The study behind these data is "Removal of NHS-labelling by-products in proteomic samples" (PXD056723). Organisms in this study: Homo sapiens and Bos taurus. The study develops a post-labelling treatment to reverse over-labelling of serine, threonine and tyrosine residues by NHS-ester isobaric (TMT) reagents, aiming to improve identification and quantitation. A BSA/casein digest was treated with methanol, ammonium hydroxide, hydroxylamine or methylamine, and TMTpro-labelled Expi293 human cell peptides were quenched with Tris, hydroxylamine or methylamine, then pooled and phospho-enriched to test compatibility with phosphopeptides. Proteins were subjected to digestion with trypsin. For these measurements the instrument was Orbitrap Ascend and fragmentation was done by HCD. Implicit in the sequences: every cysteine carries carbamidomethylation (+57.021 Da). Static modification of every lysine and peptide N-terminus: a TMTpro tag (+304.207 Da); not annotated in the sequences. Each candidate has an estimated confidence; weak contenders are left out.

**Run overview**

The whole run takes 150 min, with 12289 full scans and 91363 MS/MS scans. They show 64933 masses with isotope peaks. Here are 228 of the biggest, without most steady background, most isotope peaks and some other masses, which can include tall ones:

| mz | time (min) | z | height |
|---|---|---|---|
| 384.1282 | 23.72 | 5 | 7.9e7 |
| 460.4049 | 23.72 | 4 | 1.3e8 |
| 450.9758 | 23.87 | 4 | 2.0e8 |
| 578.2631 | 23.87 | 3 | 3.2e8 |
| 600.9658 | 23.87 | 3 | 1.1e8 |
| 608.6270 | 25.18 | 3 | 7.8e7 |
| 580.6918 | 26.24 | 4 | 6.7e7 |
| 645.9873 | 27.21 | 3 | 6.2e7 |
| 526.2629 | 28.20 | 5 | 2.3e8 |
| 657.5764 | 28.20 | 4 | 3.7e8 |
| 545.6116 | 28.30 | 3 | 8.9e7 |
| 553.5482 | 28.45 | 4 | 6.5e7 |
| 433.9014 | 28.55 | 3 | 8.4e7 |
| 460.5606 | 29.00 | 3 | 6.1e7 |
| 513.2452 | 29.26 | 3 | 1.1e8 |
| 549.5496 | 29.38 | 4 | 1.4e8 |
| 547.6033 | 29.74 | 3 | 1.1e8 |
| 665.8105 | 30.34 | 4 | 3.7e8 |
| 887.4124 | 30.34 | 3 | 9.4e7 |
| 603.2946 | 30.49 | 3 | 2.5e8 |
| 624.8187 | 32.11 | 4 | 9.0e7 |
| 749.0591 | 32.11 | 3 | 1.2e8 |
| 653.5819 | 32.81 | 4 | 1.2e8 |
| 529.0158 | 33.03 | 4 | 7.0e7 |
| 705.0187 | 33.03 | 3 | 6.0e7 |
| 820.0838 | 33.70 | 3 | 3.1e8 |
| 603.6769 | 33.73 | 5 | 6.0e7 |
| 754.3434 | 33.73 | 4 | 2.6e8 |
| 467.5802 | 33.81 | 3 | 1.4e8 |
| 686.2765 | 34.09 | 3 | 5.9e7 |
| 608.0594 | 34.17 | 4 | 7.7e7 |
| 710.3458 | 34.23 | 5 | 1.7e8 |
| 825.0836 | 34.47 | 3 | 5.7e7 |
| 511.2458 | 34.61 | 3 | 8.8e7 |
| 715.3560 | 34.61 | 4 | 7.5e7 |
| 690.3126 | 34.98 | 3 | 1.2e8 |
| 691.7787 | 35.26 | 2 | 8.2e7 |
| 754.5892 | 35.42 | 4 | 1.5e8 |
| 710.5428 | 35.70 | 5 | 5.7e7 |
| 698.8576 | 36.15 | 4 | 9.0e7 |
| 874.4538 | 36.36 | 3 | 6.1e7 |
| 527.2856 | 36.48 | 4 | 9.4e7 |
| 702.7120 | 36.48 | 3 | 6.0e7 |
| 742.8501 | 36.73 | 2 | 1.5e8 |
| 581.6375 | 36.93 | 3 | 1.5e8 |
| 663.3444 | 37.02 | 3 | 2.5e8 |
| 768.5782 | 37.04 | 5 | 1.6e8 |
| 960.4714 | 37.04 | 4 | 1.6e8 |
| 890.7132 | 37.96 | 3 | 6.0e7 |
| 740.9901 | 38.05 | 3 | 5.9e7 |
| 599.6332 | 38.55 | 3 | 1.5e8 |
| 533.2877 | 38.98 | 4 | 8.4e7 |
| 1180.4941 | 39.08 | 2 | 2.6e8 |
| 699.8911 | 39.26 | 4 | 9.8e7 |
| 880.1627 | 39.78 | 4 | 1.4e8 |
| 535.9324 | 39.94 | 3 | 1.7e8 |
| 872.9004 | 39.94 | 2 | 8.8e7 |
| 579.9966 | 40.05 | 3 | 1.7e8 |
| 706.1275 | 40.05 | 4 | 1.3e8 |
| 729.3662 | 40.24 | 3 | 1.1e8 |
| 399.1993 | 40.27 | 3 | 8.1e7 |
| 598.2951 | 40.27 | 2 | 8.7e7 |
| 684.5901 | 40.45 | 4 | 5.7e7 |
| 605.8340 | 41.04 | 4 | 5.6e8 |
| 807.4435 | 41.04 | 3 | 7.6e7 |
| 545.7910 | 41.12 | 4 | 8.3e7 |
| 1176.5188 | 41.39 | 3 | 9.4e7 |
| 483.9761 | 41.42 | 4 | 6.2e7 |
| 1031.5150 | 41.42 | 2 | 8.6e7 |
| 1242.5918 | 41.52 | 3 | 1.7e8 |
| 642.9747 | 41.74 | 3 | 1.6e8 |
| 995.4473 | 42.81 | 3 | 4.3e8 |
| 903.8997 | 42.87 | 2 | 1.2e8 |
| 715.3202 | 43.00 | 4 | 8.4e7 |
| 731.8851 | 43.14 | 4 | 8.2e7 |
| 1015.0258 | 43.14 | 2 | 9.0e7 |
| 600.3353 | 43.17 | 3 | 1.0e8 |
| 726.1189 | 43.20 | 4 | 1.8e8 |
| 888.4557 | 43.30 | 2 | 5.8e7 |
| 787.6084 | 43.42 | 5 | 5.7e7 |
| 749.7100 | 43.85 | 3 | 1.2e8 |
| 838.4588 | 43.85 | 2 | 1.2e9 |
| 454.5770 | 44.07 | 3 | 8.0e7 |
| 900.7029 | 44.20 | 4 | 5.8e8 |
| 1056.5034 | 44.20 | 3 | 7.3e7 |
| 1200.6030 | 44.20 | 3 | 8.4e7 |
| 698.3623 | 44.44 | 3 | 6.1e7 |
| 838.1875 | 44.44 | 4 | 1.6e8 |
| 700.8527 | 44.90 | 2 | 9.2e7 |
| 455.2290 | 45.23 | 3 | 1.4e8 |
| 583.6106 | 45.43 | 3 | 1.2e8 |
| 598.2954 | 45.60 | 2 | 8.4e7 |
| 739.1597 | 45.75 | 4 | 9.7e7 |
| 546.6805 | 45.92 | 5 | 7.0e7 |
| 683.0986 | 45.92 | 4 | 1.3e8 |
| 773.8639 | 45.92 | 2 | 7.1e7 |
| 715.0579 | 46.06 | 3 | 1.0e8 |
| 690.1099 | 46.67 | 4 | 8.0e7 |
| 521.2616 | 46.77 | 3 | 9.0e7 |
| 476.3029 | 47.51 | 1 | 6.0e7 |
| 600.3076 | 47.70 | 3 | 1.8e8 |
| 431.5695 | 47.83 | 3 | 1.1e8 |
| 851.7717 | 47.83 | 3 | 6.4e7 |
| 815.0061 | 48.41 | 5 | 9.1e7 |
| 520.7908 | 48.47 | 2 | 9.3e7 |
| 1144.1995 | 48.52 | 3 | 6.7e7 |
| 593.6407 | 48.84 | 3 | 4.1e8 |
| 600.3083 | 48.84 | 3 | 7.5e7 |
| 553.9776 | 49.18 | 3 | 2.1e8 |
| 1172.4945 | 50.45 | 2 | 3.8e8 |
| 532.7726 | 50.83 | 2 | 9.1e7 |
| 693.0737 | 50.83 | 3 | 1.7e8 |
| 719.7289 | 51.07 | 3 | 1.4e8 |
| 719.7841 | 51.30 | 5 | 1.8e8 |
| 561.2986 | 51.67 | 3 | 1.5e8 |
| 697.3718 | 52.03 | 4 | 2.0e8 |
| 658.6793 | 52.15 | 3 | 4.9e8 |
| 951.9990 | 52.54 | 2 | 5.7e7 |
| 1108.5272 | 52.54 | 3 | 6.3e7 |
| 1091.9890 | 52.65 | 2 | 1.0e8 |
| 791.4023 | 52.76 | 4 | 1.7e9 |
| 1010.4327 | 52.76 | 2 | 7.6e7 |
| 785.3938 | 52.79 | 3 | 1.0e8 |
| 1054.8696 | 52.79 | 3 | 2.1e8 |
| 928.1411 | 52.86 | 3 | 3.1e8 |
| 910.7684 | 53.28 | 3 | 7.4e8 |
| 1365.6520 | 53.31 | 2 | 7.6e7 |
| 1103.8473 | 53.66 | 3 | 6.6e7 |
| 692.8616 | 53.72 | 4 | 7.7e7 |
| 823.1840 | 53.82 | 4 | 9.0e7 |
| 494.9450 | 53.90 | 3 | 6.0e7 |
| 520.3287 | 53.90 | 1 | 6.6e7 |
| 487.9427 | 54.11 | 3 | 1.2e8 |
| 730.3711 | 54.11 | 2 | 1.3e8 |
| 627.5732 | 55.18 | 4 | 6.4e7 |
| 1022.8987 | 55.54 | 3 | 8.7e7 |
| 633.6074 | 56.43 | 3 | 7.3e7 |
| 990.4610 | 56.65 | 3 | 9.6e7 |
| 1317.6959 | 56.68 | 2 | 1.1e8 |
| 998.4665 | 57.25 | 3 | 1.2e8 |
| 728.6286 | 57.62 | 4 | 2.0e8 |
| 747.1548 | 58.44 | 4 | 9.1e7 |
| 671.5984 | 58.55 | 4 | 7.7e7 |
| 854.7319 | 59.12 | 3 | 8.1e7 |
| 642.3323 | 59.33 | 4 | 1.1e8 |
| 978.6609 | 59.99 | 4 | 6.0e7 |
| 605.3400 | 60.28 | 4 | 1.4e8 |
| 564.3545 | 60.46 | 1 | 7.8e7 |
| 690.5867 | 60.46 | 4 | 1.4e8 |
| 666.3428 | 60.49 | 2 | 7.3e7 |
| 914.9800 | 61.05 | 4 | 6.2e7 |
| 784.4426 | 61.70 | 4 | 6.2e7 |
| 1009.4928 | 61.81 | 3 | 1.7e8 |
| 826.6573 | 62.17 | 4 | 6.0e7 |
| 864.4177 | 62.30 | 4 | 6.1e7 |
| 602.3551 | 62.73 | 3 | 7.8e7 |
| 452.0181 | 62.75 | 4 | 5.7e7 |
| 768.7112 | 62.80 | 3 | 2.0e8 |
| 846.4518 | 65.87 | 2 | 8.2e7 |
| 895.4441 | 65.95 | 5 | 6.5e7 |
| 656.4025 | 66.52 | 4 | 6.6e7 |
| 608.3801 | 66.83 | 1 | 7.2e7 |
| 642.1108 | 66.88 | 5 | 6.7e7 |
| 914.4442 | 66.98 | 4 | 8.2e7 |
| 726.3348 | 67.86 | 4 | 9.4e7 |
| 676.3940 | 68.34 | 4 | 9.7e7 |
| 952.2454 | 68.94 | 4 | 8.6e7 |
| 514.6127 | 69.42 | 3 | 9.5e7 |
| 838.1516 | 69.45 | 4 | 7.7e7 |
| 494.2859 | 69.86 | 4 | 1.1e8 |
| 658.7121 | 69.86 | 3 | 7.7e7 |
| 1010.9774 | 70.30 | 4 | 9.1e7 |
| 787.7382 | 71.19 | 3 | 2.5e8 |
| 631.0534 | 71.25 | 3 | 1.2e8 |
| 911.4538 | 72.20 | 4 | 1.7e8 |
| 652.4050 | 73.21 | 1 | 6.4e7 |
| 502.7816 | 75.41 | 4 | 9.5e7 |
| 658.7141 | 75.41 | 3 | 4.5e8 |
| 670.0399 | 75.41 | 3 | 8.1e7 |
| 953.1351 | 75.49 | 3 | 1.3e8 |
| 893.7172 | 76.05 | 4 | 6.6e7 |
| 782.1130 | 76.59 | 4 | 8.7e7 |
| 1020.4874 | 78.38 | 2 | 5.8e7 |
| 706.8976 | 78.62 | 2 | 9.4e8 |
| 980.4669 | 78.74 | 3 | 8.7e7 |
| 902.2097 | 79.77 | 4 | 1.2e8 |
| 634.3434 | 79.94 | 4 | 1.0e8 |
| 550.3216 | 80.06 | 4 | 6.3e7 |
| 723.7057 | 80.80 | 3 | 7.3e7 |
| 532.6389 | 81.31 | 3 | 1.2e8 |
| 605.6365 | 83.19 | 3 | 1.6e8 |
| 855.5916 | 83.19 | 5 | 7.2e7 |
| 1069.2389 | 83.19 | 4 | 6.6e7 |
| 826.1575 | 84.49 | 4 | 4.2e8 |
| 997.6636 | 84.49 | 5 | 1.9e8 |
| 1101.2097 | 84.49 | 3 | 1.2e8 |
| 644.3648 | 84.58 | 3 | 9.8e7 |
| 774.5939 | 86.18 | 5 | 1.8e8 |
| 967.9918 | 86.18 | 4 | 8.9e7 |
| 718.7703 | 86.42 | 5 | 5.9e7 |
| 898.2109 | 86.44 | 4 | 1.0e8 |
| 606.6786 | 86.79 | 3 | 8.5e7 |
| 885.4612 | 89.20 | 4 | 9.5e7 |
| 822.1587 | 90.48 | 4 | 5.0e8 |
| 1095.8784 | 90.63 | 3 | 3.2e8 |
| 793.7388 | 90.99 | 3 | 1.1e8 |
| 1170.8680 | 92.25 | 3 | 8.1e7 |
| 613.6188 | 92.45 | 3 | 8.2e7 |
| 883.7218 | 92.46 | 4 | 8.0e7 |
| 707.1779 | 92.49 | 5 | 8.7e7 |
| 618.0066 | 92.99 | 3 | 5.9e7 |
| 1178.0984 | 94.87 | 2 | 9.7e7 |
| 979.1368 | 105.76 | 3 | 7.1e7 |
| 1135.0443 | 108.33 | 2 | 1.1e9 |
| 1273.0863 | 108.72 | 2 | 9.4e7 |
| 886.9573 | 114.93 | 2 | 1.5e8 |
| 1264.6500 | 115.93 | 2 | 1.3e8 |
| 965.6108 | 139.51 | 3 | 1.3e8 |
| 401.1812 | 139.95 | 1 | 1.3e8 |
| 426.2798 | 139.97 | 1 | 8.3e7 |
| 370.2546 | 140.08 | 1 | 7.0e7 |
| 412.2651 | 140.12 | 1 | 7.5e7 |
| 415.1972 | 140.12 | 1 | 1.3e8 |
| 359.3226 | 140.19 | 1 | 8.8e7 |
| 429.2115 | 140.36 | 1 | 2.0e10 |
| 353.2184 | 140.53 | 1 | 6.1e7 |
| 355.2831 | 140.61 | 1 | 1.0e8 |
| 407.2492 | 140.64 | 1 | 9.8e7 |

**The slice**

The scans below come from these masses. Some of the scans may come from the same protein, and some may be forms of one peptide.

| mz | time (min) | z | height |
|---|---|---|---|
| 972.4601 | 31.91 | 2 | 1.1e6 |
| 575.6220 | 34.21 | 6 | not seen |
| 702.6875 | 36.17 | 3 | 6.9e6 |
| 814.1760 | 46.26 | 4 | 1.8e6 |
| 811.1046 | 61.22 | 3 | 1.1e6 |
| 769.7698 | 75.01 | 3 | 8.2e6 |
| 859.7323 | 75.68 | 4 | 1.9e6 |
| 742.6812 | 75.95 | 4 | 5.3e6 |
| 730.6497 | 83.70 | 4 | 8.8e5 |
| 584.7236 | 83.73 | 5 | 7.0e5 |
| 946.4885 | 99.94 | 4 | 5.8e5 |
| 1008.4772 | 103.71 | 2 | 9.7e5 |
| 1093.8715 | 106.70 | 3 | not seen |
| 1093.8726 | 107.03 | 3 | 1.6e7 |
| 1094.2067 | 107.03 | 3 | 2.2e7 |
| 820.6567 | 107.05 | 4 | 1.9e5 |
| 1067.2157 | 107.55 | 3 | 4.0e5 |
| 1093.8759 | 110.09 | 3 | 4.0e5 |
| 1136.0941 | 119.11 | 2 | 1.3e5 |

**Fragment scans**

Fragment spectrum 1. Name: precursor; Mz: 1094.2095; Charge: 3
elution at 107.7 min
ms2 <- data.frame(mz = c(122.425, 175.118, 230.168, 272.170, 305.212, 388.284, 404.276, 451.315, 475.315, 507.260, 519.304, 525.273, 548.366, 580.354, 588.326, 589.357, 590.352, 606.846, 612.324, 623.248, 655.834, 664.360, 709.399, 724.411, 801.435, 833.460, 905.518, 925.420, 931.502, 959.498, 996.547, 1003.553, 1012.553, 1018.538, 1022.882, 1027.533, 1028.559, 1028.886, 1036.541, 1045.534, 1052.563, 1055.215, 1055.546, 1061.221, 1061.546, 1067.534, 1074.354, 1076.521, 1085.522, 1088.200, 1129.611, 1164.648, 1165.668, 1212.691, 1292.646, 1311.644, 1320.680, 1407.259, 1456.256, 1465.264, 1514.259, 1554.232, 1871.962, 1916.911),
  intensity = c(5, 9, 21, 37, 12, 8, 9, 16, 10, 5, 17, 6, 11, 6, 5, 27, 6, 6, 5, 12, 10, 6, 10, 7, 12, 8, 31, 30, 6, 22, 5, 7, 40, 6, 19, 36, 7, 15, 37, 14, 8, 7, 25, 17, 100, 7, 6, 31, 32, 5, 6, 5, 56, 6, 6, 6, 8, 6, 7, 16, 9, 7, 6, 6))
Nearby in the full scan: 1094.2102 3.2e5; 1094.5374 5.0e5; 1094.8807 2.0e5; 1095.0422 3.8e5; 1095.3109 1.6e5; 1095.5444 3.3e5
Interpretation: GLNPDGTPALSTLGGFS[Phospho]PASKPSS[Phospho]PR at M+1
Match probability: 0.80
Competing matches: GLNPDGTPALSTLGGFS[Phospho]PASKPS[Phospho]SPR at M+1 0.05; anything else 0.15
The fragments leave the site open.
From: Cyclin-L1 (CCNL1, Q9UK58)
Assignments under the best match:
175.118  y1
272.170  y2
305.212  tag ion
475.315  b2
525.273  y5-H3PO4
589.357  b3
606.846  y9-H3PO4^2+
623.248  y5
655.834  y9^2+
801.435  b5
931.502  a7
959.498  b7
1055.546  y6
1061.221  parent-H3PO4^3+
1061.546  parent-H3PO4^3+ iso1
1088.200  parent-NH3^3+
1212.691  y9-H3PO4
1292.646  y9-H2O
1320.680  b21-NH3^2+
1871.962  b17-H3PO4

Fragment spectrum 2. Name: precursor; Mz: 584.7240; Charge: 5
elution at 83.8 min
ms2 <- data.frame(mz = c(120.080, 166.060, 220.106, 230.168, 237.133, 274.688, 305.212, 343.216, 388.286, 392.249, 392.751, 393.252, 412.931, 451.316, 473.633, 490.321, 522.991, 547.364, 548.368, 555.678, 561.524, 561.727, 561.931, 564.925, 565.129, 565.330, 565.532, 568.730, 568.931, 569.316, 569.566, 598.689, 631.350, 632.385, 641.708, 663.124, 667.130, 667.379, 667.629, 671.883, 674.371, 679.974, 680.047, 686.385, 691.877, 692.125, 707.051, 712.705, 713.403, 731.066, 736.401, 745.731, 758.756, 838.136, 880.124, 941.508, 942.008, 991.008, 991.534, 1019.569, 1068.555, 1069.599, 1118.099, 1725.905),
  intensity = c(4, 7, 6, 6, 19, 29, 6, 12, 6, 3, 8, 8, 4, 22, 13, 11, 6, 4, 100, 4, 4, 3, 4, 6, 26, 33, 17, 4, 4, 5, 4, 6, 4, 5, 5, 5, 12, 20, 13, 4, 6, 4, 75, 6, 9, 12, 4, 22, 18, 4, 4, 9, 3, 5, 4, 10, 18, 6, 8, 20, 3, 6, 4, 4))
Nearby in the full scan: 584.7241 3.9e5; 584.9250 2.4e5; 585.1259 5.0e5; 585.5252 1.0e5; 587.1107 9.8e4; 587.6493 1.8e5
Interpretation: LKETRIS[Phospho]FVEEDVHPK
Match probability: 0.80
Competing matches: LKET[Phospho]RISFVEEDVHPK 0.20
The fragments leave the site open.
From: Protein ELYS (AHCTF1, Q8WYP5)
Assignments under the best match:
120.080  imm(F)
274.688  y2^2+
305.212  tag ion
343.216  y3^2+
392.751  y4^2+
412.931  b5^3+
451.316  y1
490.321  b3^2+
548.368  y2
565.129  parent-H3PO4^5+
565.330  parent-H3PO4^5+ iso1
565.532  parent-H3PO4^5+ iso2
631.350  b10^3+
712.705  b12^3+
745.731  b13^3+
1019.569  b12-H3PO4^2+
1068.555  b12^2+
1118.099  b13^2+

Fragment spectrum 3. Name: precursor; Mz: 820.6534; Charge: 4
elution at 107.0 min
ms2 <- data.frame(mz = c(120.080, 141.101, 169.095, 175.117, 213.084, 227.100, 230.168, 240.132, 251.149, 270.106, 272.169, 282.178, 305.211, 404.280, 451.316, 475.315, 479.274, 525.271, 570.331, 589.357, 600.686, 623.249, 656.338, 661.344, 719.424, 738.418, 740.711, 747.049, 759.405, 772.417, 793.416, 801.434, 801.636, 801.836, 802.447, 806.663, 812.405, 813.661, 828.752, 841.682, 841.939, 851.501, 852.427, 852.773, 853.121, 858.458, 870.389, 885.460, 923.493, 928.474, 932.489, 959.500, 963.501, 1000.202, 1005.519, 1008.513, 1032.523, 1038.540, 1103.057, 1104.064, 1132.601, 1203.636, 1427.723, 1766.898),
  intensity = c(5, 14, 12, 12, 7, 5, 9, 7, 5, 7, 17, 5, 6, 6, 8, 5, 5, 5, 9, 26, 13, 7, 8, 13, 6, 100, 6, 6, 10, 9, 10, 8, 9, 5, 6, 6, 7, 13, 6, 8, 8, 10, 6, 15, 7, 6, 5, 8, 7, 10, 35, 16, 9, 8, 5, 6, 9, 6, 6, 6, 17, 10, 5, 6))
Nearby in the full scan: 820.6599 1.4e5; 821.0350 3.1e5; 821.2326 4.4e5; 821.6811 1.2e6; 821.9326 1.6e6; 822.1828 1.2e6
Interpretation: GLNPDGTPALSTLGGFS[Phospho]PASKPSS[Phospho]PR
Match probability: 0.35
Competing matches: GLNPDGTPALSTLGGFSPAS[Phospho]KPSS[Phospho]PR 0.20; GLNPDGTPALSTLGGFS[Phospho]PASKPS[Phospho]SPR 0.10; GLNPDGTPALS[Phospho]TLGGFSPASKPSS[Phospho]PR 0.10; anything else 0.25
The fragments leave the site open.
From: Cyclin-L1 (CCNL1, Q9UK58), if the peptide is right
Assignments under the best match:
120.080  imm(F)
175.117  y1
272.169  y2
305.211  tag ion
475.315  b2
525.271  y5-H3PO4
589.357  b3
623.249  y5
801.434  b5
858.458  b6
959.500  b7
1038.540  b8-H2O

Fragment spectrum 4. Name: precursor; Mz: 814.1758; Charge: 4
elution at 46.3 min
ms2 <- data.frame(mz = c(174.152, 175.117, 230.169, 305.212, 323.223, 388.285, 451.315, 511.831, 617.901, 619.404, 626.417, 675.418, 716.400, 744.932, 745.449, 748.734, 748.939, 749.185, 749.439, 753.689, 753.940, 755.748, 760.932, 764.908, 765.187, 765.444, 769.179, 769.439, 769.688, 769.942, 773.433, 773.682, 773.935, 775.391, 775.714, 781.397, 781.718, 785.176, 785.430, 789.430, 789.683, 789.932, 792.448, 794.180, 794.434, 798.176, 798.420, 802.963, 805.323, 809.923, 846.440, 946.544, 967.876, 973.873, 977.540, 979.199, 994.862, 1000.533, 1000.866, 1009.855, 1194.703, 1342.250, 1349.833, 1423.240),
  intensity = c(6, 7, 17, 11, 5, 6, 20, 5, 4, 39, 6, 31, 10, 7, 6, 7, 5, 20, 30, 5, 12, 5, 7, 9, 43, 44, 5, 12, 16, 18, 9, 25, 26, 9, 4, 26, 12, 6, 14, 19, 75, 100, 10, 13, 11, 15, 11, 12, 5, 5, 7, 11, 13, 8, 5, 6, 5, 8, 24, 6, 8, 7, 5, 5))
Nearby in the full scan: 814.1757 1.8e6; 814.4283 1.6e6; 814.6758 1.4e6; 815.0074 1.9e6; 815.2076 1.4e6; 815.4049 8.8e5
Interpretation: no confident match

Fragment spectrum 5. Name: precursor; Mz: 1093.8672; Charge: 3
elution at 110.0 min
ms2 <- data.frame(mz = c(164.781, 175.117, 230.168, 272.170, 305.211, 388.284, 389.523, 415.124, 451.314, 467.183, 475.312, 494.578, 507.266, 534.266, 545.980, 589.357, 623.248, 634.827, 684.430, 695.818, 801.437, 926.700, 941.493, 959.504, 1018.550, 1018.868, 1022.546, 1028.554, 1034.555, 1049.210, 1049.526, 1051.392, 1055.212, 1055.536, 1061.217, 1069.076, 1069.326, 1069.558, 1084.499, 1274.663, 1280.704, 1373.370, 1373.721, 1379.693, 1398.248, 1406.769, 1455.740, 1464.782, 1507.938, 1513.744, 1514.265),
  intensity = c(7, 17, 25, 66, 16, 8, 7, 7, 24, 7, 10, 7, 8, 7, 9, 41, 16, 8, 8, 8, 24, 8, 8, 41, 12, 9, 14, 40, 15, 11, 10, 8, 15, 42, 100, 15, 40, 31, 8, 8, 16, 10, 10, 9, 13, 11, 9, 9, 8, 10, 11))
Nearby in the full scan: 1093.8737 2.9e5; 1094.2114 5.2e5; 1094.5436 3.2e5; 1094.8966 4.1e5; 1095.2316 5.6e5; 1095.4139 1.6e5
Interpretation: GLNPDGTPALSTLGGFSPAS[Phospho]KPSS[Phospho]PR
Match probability: 0.55
Competing matches: GLNPDGTPALSTLGGFS[Phospho]PASKPSS[Phospho]PR 0.15; GLNPDGTPALSTLGGFSPASKPS[Phospho]S[Phospho]PR 0.05; anything else 0.25
The fragments leave the site open.
From: Cyclin-L1 (CCNL1, Q9UK58), if the peptide is right
Assignments under the best match:
175.117  y1
272.170  y2
305.211  tag ion
475.312  b2
589.357  b3
623.248  y5
695.818  y9^2+
801.437  b5
941.493  b7-H2O
959.504  b7
1055.536  y6
1061.217  parent-H3PO4^3+
1379.693  y10-H3PO4
1455.740  b24-H3PO4^2+

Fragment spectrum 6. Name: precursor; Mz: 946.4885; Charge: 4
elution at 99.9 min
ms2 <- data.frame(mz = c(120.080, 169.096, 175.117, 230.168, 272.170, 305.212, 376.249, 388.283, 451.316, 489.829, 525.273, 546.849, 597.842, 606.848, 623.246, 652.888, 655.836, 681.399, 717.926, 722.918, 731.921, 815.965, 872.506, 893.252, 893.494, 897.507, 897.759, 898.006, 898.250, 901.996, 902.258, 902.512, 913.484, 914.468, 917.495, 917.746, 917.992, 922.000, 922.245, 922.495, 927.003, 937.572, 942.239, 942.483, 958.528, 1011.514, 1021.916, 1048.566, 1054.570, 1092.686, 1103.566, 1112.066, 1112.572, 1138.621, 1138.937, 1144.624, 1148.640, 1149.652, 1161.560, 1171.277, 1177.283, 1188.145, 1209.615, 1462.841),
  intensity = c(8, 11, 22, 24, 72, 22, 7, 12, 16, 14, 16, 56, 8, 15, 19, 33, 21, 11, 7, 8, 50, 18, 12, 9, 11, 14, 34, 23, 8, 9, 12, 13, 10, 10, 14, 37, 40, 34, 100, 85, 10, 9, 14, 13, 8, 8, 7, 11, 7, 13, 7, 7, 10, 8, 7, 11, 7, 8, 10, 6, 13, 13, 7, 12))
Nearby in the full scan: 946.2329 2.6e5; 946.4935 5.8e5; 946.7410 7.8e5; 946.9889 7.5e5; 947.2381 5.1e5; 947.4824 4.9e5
Interpretation: AKGLNPDGTPALSTLGGFS[Phospho]PASKPSS[Phospho]PR
Match probability: 0.65
Competing matches: AKGLNPDGTPALS[Phospho]TLGGFSPASKPSS[Phospho]PR 0.10; AKGLNPDGTPALST[Phospho]LGGFSPASKPSS[Phospho]PR 0.05; AKGLNPDGTPALSTLGGFS[Phospho]PASKPS[Phospho]SPR 0.05
The fragments leave the site open.
From: Cyclin-L1 (CCNL1, Q9UK58)
Assignments under the best match:
120.080  imm(F)
169.096  int PA
175.117  y1
272.170  y2
305.212  tag ion
376.249  b1
489.829  b4^2+
525.273  y5-H3PO4
546.849  b5^2+
606.848  y9-H3PO4^2+
623.246  y5
652.888  b7^2+
655.836  y9^2+
681.399  b8^2+
722.918  b9-H2O^2+
731.921  b9^2+
815.965  b11^2+
872.506  b12^2+
897.759  y23^3+
922.000  parent-H3PO4^4+
922.245  parent-H3PO4^4+ iso1
922.495  parent-H3PO4^4+ iso2
942.239  parent-NH3^4+
942.483  parent-NH3^4+ iso1
1092.686  b5
1112.066  y19-H3PO4^2+
1112.572  y19-H3PO4^2+ iso1
1144.624  b18-H2O^2+
1188.145  b19-H3PO4^2+
1462.841  b9

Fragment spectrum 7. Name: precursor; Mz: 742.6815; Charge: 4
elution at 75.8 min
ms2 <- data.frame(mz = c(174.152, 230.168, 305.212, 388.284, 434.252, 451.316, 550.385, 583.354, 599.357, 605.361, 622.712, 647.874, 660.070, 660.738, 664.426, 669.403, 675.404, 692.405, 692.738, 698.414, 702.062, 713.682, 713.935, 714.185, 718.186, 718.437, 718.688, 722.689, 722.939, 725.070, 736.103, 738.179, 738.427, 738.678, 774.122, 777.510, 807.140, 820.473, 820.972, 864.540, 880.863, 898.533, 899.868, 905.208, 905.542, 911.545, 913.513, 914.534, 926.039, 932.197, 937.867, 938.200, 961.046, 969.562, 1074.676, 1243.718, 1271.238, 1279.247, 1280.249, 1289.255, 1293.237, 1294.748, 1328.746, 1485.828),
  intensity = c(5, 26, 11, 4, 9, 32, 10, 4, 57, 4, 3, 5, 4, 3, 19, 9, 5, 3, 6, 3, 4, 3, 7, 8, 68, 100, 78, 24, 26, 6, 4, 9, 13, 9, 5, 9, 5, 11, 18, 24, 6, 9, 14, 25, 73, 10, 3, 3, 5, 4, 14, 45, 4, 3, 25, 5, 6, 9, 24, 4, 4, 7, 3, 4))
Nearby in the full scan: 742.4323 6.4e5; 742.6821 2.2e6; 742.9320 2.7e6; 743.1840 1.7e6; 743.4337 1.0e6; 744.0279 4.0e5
Interpretation: EVKAEEKS[Phospho]PISINVK
Match probability: 0.99
From: Cyclin-L1 (CCNL1, Q9UK58)
Assignments:
305.212  tag ion
434.252  b1
451.316  y1
550.385  y2
583.354  b5^2+
647.874  b6^2+
664.426  y3
702.062  b10^3+
718.186  parent-H3PO4^4+
718.437  parent-H3PO4^4+ iso1
718.688  parent-H3PO4^4+ iso2
738.179  parent-H2O^4+
738.427  parent-NH3^4+
738.678  parent-NH3^4+ iso1
777.510  y4
864.540  y5
898.533  b8-H3PO4^2+
1074.676  y7
1294.748  b6

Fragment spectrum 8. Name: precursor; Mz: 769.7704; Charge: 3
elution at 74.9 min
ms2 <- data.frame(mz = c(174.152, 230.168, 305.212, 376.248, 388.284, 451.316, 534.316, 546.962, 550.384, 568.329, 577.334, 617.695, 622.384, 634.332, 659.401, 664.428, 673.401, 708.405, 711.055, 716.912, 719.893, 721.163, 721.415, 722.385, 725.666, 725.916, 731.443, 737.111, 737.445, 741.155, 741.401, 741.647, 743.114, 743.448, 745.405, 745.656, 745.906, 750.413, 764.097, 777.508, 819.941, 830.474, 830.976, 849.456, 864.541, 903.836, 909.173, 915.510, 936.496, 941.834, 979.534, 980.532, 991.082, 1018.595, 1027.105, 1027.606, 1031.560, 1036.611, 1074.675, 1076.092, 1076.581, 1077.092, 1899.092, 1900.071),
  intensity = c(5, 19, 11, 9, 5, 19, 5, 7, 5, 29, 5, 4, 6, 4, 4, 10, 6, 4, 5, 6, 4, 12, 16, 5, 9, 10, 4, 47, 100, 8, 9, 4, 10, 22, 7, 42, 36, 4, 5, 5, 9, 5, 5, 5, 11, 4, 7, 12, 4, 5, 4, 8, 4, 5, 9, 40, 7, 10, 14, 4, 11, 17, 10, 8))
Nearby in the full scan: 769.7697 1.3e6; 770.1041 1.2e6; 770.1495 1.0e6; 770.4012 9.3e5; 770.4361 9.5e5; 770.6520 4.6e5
Compared with scan 7, this peptide measures about 660.41 Da lighter. Recurring here: scan 7's y1, y2, y3, y4, y5 and y7. Shifted by that mass: that scan's b6 to 634.332 (b3 here).
Interpretation: AEEKS[Phospho]PISINVK
Match probability: 0.99
From: Cyclin-L1 (CCNL1, Q9UK58)
Assignments:
305.212  tag ion
376.248  b1
451.316  y1
550.384  y2
568.329  b5-H3PO4^2+
634.332  b3
664.428  y3
673.401  b7-H3PO4^2+
716.912  b8-H3PO4^2+
722.385  b7^2+
737.111  parent-H3PO4^3+
737.445  parent-H3PO4^3+ iso1
764.097  parent-NH3^3+
777.508  y4
830.474  b10-H3PO4^2+
830.976  b10-H3PO4^2+ iso1
864.541  y5
1074.675  y7

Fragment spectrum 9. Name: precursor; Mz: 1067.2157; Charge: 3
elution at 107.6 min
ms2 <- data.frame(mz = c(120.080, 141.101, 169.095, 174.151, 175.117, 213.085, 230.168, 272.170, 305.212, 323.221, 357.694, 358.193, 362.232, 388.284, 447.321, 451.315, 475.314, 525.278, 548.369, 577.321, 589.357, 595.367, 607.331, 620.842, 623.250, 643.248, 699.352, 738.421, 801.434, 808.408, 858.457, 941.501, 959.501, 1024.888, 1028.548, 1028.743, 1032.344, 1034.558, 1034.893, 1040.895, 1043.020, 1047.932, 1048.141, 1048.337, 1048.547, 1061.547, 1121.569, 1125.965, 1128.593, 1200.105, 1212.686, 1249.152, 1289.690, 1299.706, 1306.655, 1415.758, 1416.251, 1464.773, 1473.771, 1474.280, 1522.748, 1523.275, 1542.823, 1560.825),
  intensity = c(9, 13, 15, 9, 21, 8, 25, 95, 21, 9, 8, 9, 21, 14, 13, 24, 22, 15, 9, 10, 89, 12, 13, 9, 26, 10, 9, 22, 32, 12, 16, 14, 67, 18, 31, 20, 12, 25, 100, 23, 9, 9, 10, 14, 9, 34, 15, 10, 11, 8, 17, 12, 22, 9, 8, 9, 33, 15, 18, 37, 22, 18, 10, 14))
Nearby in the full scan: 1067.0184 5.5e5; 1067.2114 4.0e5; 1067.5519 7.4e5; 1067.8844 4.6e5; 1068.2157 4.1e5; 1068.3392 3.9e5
Interpretation: GLNPDGTPALSTLGGFSPASKPSS[Phospho]PR
Match probability: 0.85
Competing matches: anything else 0.15
From: Cyclin-L1 (CCNL1, Q9UK58)
Assignments:
120.080  imm(F)
141.101  int PA-CO
169.095  int PA
175.117  y1
213.085  int PD
272.170  y2
305.212  tag ion
362.232  b1
447.321  a2
475.314  b2
525.278  y5-H3PO4
589.357  b3
623.250  y5
699.352  y10^2+
801.434  b5
858.457  b6
941.501  b7-H2O
959.501  b7
1034.558  parent-H3PO4^3+
1061.547  parent-NH3^3+
1200.105  y21^2+
1212.686  y9-H3PO4
1415.758  b24-H3PO4^2+
1560.825  y13-H3PO4

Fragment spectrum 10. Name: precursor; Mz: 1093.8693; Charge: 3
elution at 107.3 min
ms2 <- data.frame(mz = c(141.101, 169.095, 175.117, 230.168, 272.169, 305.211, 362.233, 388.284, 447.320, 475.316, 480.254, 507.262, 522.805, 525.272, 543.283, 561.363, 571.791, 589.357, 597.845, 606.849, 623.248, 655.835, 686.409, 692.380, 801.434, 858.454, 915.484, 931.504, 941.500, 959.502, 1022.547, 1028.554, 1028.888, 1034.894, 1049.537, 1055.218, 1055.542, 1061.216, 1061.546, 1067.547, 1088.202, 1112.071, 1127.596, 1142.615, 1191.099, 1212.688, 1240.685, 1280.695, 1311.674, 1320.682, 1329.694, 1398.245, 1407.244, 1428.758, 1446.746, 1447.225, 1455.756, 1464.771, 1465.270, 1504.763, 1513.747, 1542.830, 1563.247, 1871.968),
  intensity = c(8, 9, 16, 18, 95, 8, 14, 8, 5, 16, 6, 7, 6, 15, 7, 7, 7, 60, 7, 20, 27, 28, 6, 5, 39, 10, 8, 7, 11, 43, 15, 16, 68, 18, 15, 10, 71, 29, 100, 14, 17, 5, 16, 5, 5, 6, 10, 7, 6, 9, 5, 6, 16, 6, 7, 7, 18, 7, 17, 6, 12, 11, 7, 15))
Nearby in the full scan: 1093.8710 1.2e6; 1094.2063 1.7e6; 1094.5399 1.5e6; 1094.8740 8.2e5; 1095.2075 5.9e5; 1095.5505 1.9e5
Relative to scan 9, this peptide measures about 79.96 Da heavier. Shared peaks include that scan's b2, b3, b5, b6, b7, y1, y2 and y5.
Interpretation: GLNPDGTPALSTLGGFS[Phospho]PASKPSS[Phospho]PR
Match probability: 0.90
Competing matches: GLNPDGTPALSTLGGFS[Phospho]PASKPS[Phospho]SPR 0.05
The fragments leave the site open.
From: Cyclin-L1 (CCNL1, Q9UK58)
Assignments under the best match:
141.101  int PA-CO
169.095  int PA
175.117  y1
272.169  y2
305.211  tag ion
362.233  b1
447.320  a2
475.316  b2
522.805  y7-H3PO4^2+
525.272  y5-H3PO4
561.363  a3
571.791  y7^2+
589.357  b3
606.849  y9-H3PO4^2+
623.248  y5
655.835  y9^2+
686.409  b4
801.434  b5
858.454  b6
931.504  a7
941.500  b7-H2O
959.502  b7
1055.542  y6
1061.216  parent-H3PO4^3+
1061.546  parent-H3PO4^3+ iso1
1088.202  parent-NH3^3+
1112.071  y19-H3PO4^2+
1127.596  b9
1191.099  y21-H3PO4^2+
1212.688  y9-H3PO4
1240.685  b10
1428.758  b12
1871.968  b17-H3PO4

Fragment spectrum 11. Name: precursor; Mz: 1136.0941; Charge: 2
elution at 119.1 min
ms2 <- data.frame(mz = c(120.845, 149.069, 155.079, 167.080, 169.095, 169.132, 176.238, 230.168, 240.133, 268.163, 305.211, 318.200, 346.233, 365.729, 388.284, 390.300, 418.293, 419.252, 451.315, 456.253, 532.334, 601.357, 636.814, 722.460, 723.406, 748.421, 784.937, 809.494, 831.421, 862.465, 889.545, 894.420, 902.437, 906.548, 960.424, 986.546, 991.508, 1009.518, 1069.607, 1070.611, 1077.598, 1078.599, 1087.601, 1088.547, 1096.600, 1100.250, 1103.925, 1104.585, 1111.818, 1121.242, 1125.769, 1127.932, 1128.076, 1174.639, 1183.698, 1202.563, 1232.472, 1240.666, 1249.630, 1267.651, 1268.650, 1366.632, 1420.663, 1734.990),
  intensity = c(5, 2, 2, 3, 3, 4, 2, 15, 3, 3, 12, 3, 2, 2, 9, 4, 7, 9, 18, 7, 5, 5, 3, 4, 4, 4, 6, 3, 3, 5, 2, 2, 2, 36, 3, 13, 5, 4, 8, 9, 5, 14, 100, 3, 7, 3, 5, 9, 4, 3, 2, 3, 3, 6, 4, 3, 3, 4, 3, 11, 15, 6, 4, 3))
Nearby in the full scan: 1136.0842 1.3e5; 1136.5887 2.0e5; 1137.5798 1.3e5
Interpretation: NLS[Phospho]FNELYPSGTLK
Match probability: 0.99
From: Protein ELYS (AHCTF1, Q8WYP5)
Assignments:
305.211  tag ion
419.252  b1
451.315  y1
532.334  b2
601.357  b3-H3PO4
722.460  y4
748.421  b4-H3PO4
809.494  y5
862.465  b5-H3PO4
906.548  y6
991.508  b6-H3PO4
1069.607  y7
1070.611  y7 iso1
1104.585  b7-H3PO4
1202.563  b7
1267.651  b8-H3PO4
1268.650  b8-H3PO4 iso1

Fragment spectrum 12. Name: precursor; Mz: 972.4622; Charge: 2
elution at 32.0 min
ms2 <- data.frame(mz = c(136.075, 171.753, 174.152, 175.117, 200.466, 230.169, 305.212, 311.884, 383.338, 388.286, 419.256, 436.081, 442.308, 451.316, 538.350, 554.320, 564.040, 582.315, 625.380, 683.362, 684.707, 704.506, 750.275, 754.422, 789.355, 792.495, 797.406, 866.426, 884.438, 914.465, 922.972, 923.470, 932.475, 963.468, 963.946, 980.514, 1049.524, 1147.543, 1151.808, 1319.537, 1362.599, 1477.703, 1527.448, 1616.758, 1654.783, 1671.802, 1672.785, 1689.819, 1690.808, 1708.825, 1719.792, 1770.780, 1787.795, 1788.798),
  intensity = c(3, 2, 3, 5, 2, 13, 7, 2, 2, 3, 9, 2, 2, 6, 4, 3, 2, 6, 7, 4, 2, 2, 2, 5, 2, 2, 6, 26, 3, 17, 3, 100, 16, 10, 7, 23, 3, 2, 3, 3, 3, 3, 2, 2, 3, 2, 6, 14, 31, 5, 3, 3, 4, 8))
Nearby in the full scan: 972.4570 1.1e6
Interpretation: NYTNS[Phospho]PEESSK
Match probability: 0.99
From: Protein IMPACT (IMPACT, Q9P2X3)
Assignments:
136.075  imm(Y)
305.212  tag ion
419.256  b1
451.316  y1
538.350  y2
554.320  a2
582.315  b2
625.380  y3
683.362  b3
754.422  y4
797.406  b4
866.426  b5-H3PO4
923.470  parent-H3PO4^2+
963.946  parent-NH3^2+
980.514  y6
1049.524  y7-H3PO4
1319.537  b8
1362.599  y9

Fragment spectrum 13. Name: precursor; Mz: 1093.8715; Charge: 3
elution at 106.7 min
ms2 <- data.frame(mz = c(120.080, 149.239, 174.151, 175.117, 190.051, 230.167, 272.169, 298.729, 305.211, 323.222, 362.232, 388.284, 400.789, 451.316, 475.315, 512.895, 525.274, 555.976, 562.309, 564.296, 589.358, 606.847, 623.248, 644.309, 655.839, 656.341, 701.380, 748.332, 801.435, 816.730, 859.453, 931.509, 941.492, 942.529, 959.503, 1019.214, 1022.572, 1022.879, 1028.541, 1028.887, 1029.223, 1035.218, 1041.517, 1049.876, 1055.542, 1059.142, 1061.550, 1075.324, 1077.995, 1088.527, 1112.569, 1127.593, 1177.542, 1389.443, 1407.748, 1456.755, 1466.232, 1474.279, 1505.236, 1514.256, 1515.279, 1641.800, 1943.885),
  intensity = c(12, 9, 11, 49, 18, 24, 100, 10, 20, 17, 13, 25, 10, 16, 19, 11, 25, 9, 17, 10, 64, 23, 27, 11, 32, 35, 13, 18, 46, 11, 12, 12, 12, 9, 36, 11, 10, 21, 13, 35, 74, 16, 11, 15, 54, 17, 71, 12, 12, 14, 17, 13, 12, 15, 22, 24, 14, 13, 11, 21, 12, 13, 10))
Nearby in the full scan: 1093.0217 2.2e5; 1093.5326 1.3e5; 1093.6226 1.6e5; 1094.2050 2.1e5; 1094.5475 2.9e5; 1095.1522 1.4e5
Same precursor as scan 10. The peaks in common include that scan's b5, b7, b9, y1, y2, y5, y6 and y9^2+.
Interpretation: GLNPDGTPALSTLGGFS[Phospho]PASKPSS[Phospho]PR
Match probability: 0.55
Competing matches: GLNPDGTPALS[Phospho]TLGGFSPASKPSS[Phospho]PR 0.15; GLNPDGTPALSTLGGFS[Phospho]PASKPS[Phospho]SPR 0.05; GLNPDGTPALST[Phospho]LGGFSPASKPSS[Phospho]PR 0.05; anything else 0.20
The fragments leave the site open.
From: Cyclin-L1 (CCNL1, Q9UK58)
Assignments under the best match:
120.080  imm(F)
175.117  y1
272.169  y2
305.211  tag ion
362.232  b1
475.315  b2
525.274  y5-H3PO4
589.358  b3
606.847  y9-H3PO4^2+
623.248  y5
655.839  y9^2+
656.341  y9^2+ iso1
801.435  b5
931.509  a7
941.492  b7-H2O
959.503  b7
1055.542  y6
1127.593  b9

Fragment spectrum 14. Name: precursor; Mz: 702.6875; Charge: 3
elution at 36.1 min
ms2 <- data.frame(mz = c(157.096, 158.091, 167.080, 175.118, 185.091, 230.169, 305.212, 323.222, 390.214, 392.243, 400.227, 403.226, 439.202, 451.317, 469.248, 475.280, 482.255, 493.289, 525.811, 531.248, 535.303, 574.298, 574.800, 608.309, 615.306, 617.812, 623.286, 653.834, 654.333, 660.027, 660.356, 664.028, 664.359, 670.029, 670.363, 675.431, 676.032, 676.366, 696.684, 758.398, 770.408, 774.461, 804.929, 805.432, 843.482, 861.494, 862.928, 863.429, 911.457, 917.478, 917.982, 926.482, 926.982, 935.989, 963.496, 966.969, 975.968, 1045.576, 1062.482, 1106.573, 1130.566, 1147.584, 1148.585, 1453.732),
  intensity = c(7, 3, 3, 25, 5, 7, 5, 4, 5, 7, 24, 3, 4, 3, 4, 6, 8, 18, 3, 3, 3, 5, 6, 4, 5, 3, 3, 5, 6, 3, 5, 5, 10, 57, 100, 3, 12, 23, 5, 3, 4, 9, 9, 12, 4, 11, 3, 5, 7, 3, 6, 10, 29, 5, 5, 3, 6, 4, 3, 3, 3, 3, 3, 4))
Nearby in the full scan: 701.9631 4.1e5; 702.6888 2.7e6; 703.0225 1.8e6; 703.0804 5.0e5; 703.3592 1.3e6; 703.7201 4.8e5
Interpretation: STPLASPSPSPGRS[Phospho]PQR
Match probability: 0.99
From: Protein ELYS (AHCTF1, Q8WYP5)
Assignments:
157.096  int SP-CO
158.091  y1-NH3
167.080  int SP-H2O
175.118  y1
185.091  int SP
305.212  tag ion
390.214  y7-H3PO4^2+
392.243  b1
400.227  y3
439.202  y7^2+
469.248  y4-H3PO4
475.280  b2-H2O
482.255  y9-H3PO4^2+
493.289  b2
531.248  y9^2+
574.298  y11-H3PO4^2+
574.800  y11-H3PO4^2+ iso1
617.812  y12-H3PO4^2+
623.286  y11^2+
670.029  parent-H3PO4^3+
670.363  parent-H3PO4^3+ iso1
696.684  parent-H2O^3+
758.398  y15-H3PO4^2+
774.461  b5
804.929  b14-H3PO4^2+
805.432  b14-H3PO4^2+ iso1
843.482  b6-H2O
861.494  b6
917.478  b16-H3PO4^2+
917.982  b16-H3PO4^2+ iso1
963.496  y9-H3PO4
1045.576  b8
1147.584  y11-H3PO4
1148.585  y11-H3PO4 iso1

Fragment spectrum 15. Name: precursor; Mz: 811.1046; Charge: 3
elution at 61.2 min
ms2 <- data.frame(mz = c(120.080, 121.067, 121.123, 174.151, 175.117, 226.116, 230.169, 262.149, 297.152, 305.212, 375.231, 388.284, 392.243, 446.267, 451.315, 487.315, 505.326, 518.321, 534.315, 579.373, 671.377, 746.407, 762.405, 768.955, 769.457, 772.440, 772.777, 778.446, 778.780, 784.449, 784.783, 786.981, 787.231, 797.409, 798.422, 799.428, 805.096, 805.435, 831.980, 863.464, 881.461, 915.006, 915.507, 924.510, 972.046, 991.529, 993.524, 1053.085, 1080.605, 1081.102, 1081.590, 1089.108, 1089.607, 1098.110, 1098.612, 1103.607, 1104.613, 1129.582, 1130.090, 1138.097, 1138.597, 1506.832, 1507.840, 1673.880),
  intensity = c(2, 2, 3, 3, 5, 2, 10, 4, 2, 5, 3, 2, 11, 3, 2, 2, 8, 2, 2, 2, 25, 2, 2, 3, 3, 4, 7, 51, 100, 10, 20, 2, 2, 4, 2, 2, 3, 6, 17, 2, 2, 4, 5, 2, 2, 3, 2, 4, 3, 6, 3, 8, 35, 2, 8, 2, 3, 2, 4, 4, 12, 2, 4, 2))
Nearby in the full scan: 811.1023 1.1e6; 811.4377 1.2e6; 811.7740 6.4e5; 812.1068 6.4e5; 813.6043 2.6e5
Interpretation: SLPSSSQLKGS[Phospho]PQAISR
Match probability: 0.99
From: Protein ELYS (AHCTF1, Q8WYP5)
Assignments:
175.117  y1
262.149  y2
297.152  int PQA
305.212  tag ion
375.231  y3
392.243  b1
446.267  y4
487.315  b2-H2O
505.326  b2
671.377  y6
768.955  b9^2+
769.457  b9^2+ iso1
778.446  parent-H3PO4^3+
778.780  parent-H3PO4^3+ iso1
805.096  parent-H2O^3+
805.435  parent-NH3^3+
831.980  b11-H3PO4^2+
863.464  b6
915.006  y15-H3PO4^2+
915.507  y15-H3PO4^2+ iso1
991.529  b7
993.524  b13^2+
1104.613  b8

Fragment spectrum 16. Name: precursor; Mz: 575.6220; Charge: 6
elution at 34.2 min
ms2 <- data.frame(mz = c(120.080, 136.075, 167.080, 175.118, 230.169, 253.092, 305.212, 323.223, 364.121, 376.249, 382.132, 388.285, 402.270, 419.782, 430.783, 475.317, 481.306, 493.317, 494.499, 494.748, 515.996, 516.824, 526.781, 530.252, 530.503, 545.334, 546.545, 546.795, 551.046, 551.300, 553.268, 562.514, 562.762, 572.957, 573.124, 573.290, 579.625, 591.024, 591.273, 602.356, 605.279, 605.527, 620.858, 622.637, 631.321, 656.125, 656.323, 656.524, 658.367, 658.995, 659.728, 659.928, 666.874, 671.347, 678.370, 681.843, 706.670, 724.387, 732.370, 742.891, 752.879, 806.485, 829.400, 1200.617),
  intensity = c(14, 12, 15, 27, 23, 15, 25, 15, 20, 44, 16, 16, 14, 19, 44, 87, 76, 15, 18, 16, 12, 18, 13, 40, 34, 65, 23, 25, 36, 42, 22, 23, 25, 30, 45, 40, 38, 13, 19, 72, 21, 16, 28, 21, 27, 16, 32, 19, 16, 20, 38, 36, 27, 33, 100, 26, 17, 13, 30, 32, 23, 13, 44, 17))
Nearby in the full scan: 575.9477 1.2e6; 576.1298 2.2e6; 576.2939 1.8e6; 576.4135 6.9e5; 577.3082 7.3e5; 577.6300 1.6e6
Interpretation: no confident match

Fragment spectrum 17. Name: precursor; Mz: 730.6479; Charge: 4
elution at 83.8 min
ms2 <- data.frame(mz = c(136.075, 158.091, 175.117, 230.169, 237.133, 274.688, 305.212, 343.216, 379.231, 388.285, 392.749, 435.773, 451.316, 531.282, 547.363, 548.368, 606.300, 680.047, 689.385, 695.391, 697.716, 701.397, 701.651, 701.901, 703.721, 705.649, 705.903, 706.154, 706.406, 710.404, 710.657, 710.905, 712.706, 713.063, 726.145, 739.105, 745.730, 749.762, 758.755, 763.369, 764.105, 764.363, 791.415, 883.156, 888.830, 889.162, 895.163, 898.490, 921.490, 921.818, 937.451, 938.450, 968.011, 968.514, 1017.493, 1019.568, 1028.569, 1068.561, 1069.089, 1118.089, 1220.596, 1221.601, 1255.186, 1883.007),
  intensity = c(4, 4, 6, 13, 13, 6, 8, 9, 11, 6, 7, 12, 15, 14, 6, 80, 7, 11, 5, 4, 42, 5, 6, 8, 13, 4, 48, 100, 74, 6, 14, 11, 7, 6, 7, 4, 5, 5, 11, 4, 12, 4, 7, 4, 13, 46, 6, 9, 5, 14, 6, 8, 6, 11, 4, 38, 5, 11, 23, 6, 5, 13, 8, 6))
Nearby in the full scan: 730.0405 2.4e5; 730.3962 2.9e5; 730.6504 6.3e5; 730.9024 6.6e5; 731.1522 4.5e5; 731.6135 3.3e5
Interpretation: LKETRIS[Phospho]FVEEDVHPK
Match probability: 0.65
Competing matches: LKET[Phospho]RISFVEEDVHPK 0.20
The fragments leave the site open.
From: Protein ELYS (AHCTF1, Q8WYP5)
Assignments under the best match:
274.688  y2^2+
305.212  tag ion
343.216  y3^2+
392.749  y4^2+
451.316  y1
548.368  y2
706.154  parent-H3PO4^4+
706.406  parent-H3PO4^4+ iso1
712.706  b12^3+
726.145  parent-H2O^4+
745.730  b13^3+
791.415  b14^3+
1019.568  b12-H3PO4^2+
1028.569  y6
1068.561  b12^2+
1118.089  b13^2+

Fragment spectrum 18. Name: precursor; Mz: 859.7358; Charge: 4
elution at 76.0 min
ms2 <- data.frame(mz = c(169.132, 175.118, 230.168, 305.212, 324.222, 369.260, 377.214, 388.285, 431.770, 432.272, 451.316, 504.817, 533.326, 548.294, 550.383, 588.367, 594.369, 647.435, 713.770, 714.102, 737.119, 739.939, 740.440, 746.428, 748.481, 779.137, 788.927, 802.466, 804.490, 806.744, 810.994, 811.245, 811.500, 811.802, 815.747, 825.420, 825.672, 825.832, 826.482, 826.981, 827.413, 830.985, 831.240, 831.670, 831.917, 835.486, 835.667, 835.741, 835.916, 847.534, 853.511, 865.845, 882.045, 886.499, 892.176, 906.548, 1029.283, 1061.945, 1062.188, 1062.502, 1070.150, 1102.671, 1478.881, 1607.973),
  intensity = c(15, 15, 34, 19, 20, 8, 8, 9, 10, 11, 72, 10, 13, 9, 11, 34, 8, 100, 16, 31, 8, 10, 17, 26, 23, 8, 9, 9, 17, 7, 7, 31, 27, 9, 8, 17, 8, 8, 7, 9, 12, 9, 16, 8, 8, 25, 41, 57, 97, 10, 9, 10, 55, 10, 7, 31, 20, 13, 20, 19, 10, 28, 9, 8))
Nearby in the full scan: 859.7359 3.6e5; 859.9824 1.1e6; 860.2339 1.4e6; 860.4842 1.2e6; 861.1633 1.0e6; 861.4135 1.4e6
Interpretation: KSGPSLNELIPDGYNRCLVAGLLSPR at M+1
Match probability: 0.25
Competing matches: KSGPSLNELIPDGYN[Deamidated]RCLVAGLLSPR 0.10; NIHYLFNTALFLIAWRLLIARSQMAR 0.05; anything else 0.60
From: Protein ELYS (AHCTF1, Q8WYP5), if the peptide is right
Assignments under the best match:
175.118  y1
305.212  tag ion
369.260  b1^2+
533.326  b5^2+

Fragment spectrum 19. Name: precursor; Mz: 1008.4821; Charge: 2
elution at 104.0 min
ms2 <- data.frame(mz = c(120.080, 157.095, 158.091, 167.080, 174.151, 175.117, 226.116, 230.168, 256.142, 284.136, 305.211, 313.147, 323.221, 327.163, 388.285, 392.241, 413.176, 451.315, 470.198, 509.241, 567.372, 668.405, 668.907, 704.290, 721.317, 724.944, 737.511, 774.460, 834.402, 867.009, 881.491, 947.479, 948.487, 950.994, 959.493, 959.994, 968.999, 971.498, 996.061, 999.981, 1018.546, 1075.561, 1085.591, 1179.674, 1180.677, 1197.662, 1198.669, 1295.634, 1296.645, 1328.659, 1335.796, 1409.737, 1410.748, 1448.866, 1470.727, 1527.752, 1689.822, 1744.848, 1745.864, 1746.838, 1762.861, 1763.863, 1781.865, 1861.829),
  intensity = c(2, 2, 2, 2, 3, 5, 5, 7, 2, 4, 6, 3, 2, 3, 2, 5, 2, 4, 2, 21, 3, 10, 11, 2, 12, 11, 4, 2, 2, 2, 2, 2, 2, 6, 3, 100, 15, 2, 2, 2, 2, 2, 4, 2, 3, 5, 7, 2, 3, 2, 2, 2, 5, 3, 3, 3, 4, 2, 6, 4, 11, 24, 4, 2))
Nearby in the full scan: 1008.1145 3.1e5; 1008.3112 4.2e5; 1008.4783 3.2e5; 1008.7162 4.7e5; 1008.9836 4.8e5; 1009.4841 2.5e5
Interpretation: SGPS[Phospho]LNELIPDGYNR
Match probability: 0.90
From: Protein ELYS (AHCTF1, Q8WYP5)
Assignments:
158.091  y1-NH3
175.117  y1
305.211  tag ion
392.241  b1
509.241  y4
704.290  y6-NH3
721.317  y6
834.402  y7
947.479  y8
959.493  parent-H3PO4^2+
971.498  b7-H3PO4
999.981  parent-NH3^2+
1197.662  b9-H3PO4
1295.634  b9
1296.645  b9 iso1
1409.737  b11-H3PO4

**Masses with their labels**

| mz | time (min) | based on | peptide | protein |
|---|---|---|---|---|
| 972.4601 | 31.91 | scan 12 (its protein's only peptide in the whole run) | NYTNS[Phospho]PEESSK | IMPACT (rests on one peptide) |
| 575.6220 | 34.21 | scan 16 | not assigned | - |
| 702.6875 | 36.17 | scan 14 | STPLASPSPSPGRS[Phospho]PQR | AHCTF1 |
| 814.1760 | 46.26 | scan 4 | not assigned | - |
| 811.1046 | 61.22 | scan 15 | SLPSSSQLKGS[Phospho]PQAISR | AHCTF1 |
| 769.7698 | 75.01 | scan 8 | AEEKS[Phospho]PISINVK | CCNL1 |
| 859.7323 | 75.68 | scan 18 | KSGPSLNELIPDGYNRCLVAGLLSPR at M+1 (only a guess) | AHCTF1, if the peptide is right |
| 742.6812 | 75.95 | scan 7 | EVKAEEKS[Phospho]PISINVK | CCNL1 |
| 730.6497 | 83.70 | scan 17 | LKETRIS[Phospho]FVEEDVHPK (site uncertain) | AHCTF1 |
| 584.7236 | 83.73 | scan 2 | LKETRIS[Phospho]FVEEDVHPK (site uncertain) | AHCTF1 |
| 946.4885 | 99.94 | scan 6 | AKGLNPDGTPALSTLGGFS[Phospho]PASKPSS[Phospho]PR (site uncertain) | CCNL1 |
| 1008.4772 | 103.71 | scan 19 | SGPS[Phospho]LNELIPDGYNR | AHCTF1 |
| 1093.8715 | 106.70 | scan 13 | GLNPDGTPALSTLGGFS[Phospho]PASKPSS[Phospho]PR (site uncertain) | CCNL1 |
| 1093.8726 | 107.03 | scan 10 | GLNPDGTPALSTLGGFS[Phospho]PASKPSS[Phospho]PR (site uncertain) | CCNL1 |
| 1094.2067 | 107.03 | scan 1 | GLNPDGTPALSTLGGFS[Phospho]PASKPSS[Phospho]PR at M+1 (site uncertain) | CCNL1 |
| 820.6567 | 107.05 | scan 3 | GLNPDGTPALSTLGGFS[Phospho]PASKPSS[Phospho]PR (only a guess) | CCNL1, if the peptide is right |
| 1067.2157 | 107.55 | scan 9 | GLNPDGTPALSTLGGFSPASKPSS[Phospho]PR | CCNL1 |
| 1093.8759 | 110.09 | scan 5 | GLNPDGTPALSTLGGFSPAS[Phospho]KPSS[Phospho]PR (uncertain) | CCNL1, if the peptide is right |
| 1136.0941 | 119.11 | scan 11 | NLS[Phospho]FNELYPSGTLK | AHCTF1 |

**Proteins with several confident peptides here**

- Scans 1, 6, 7, 8, 9, 10 and 13: 4 peptides of Cyclin-L1 (CCNL1, Q9UK58). These scans cover residues 317-359 of its 526 residues. Scans 3 and 5 may belong here too.
- Scans 2, 11, 14, 15, 17 and 19: 5 peptides of Protein ELYS (AHCTF1, Q8WYP5). These scans cover residues 506-520, 1150-1166, 1209-1241 and 1539-1552 of its 2266 residues. Scan 18 may belong here too.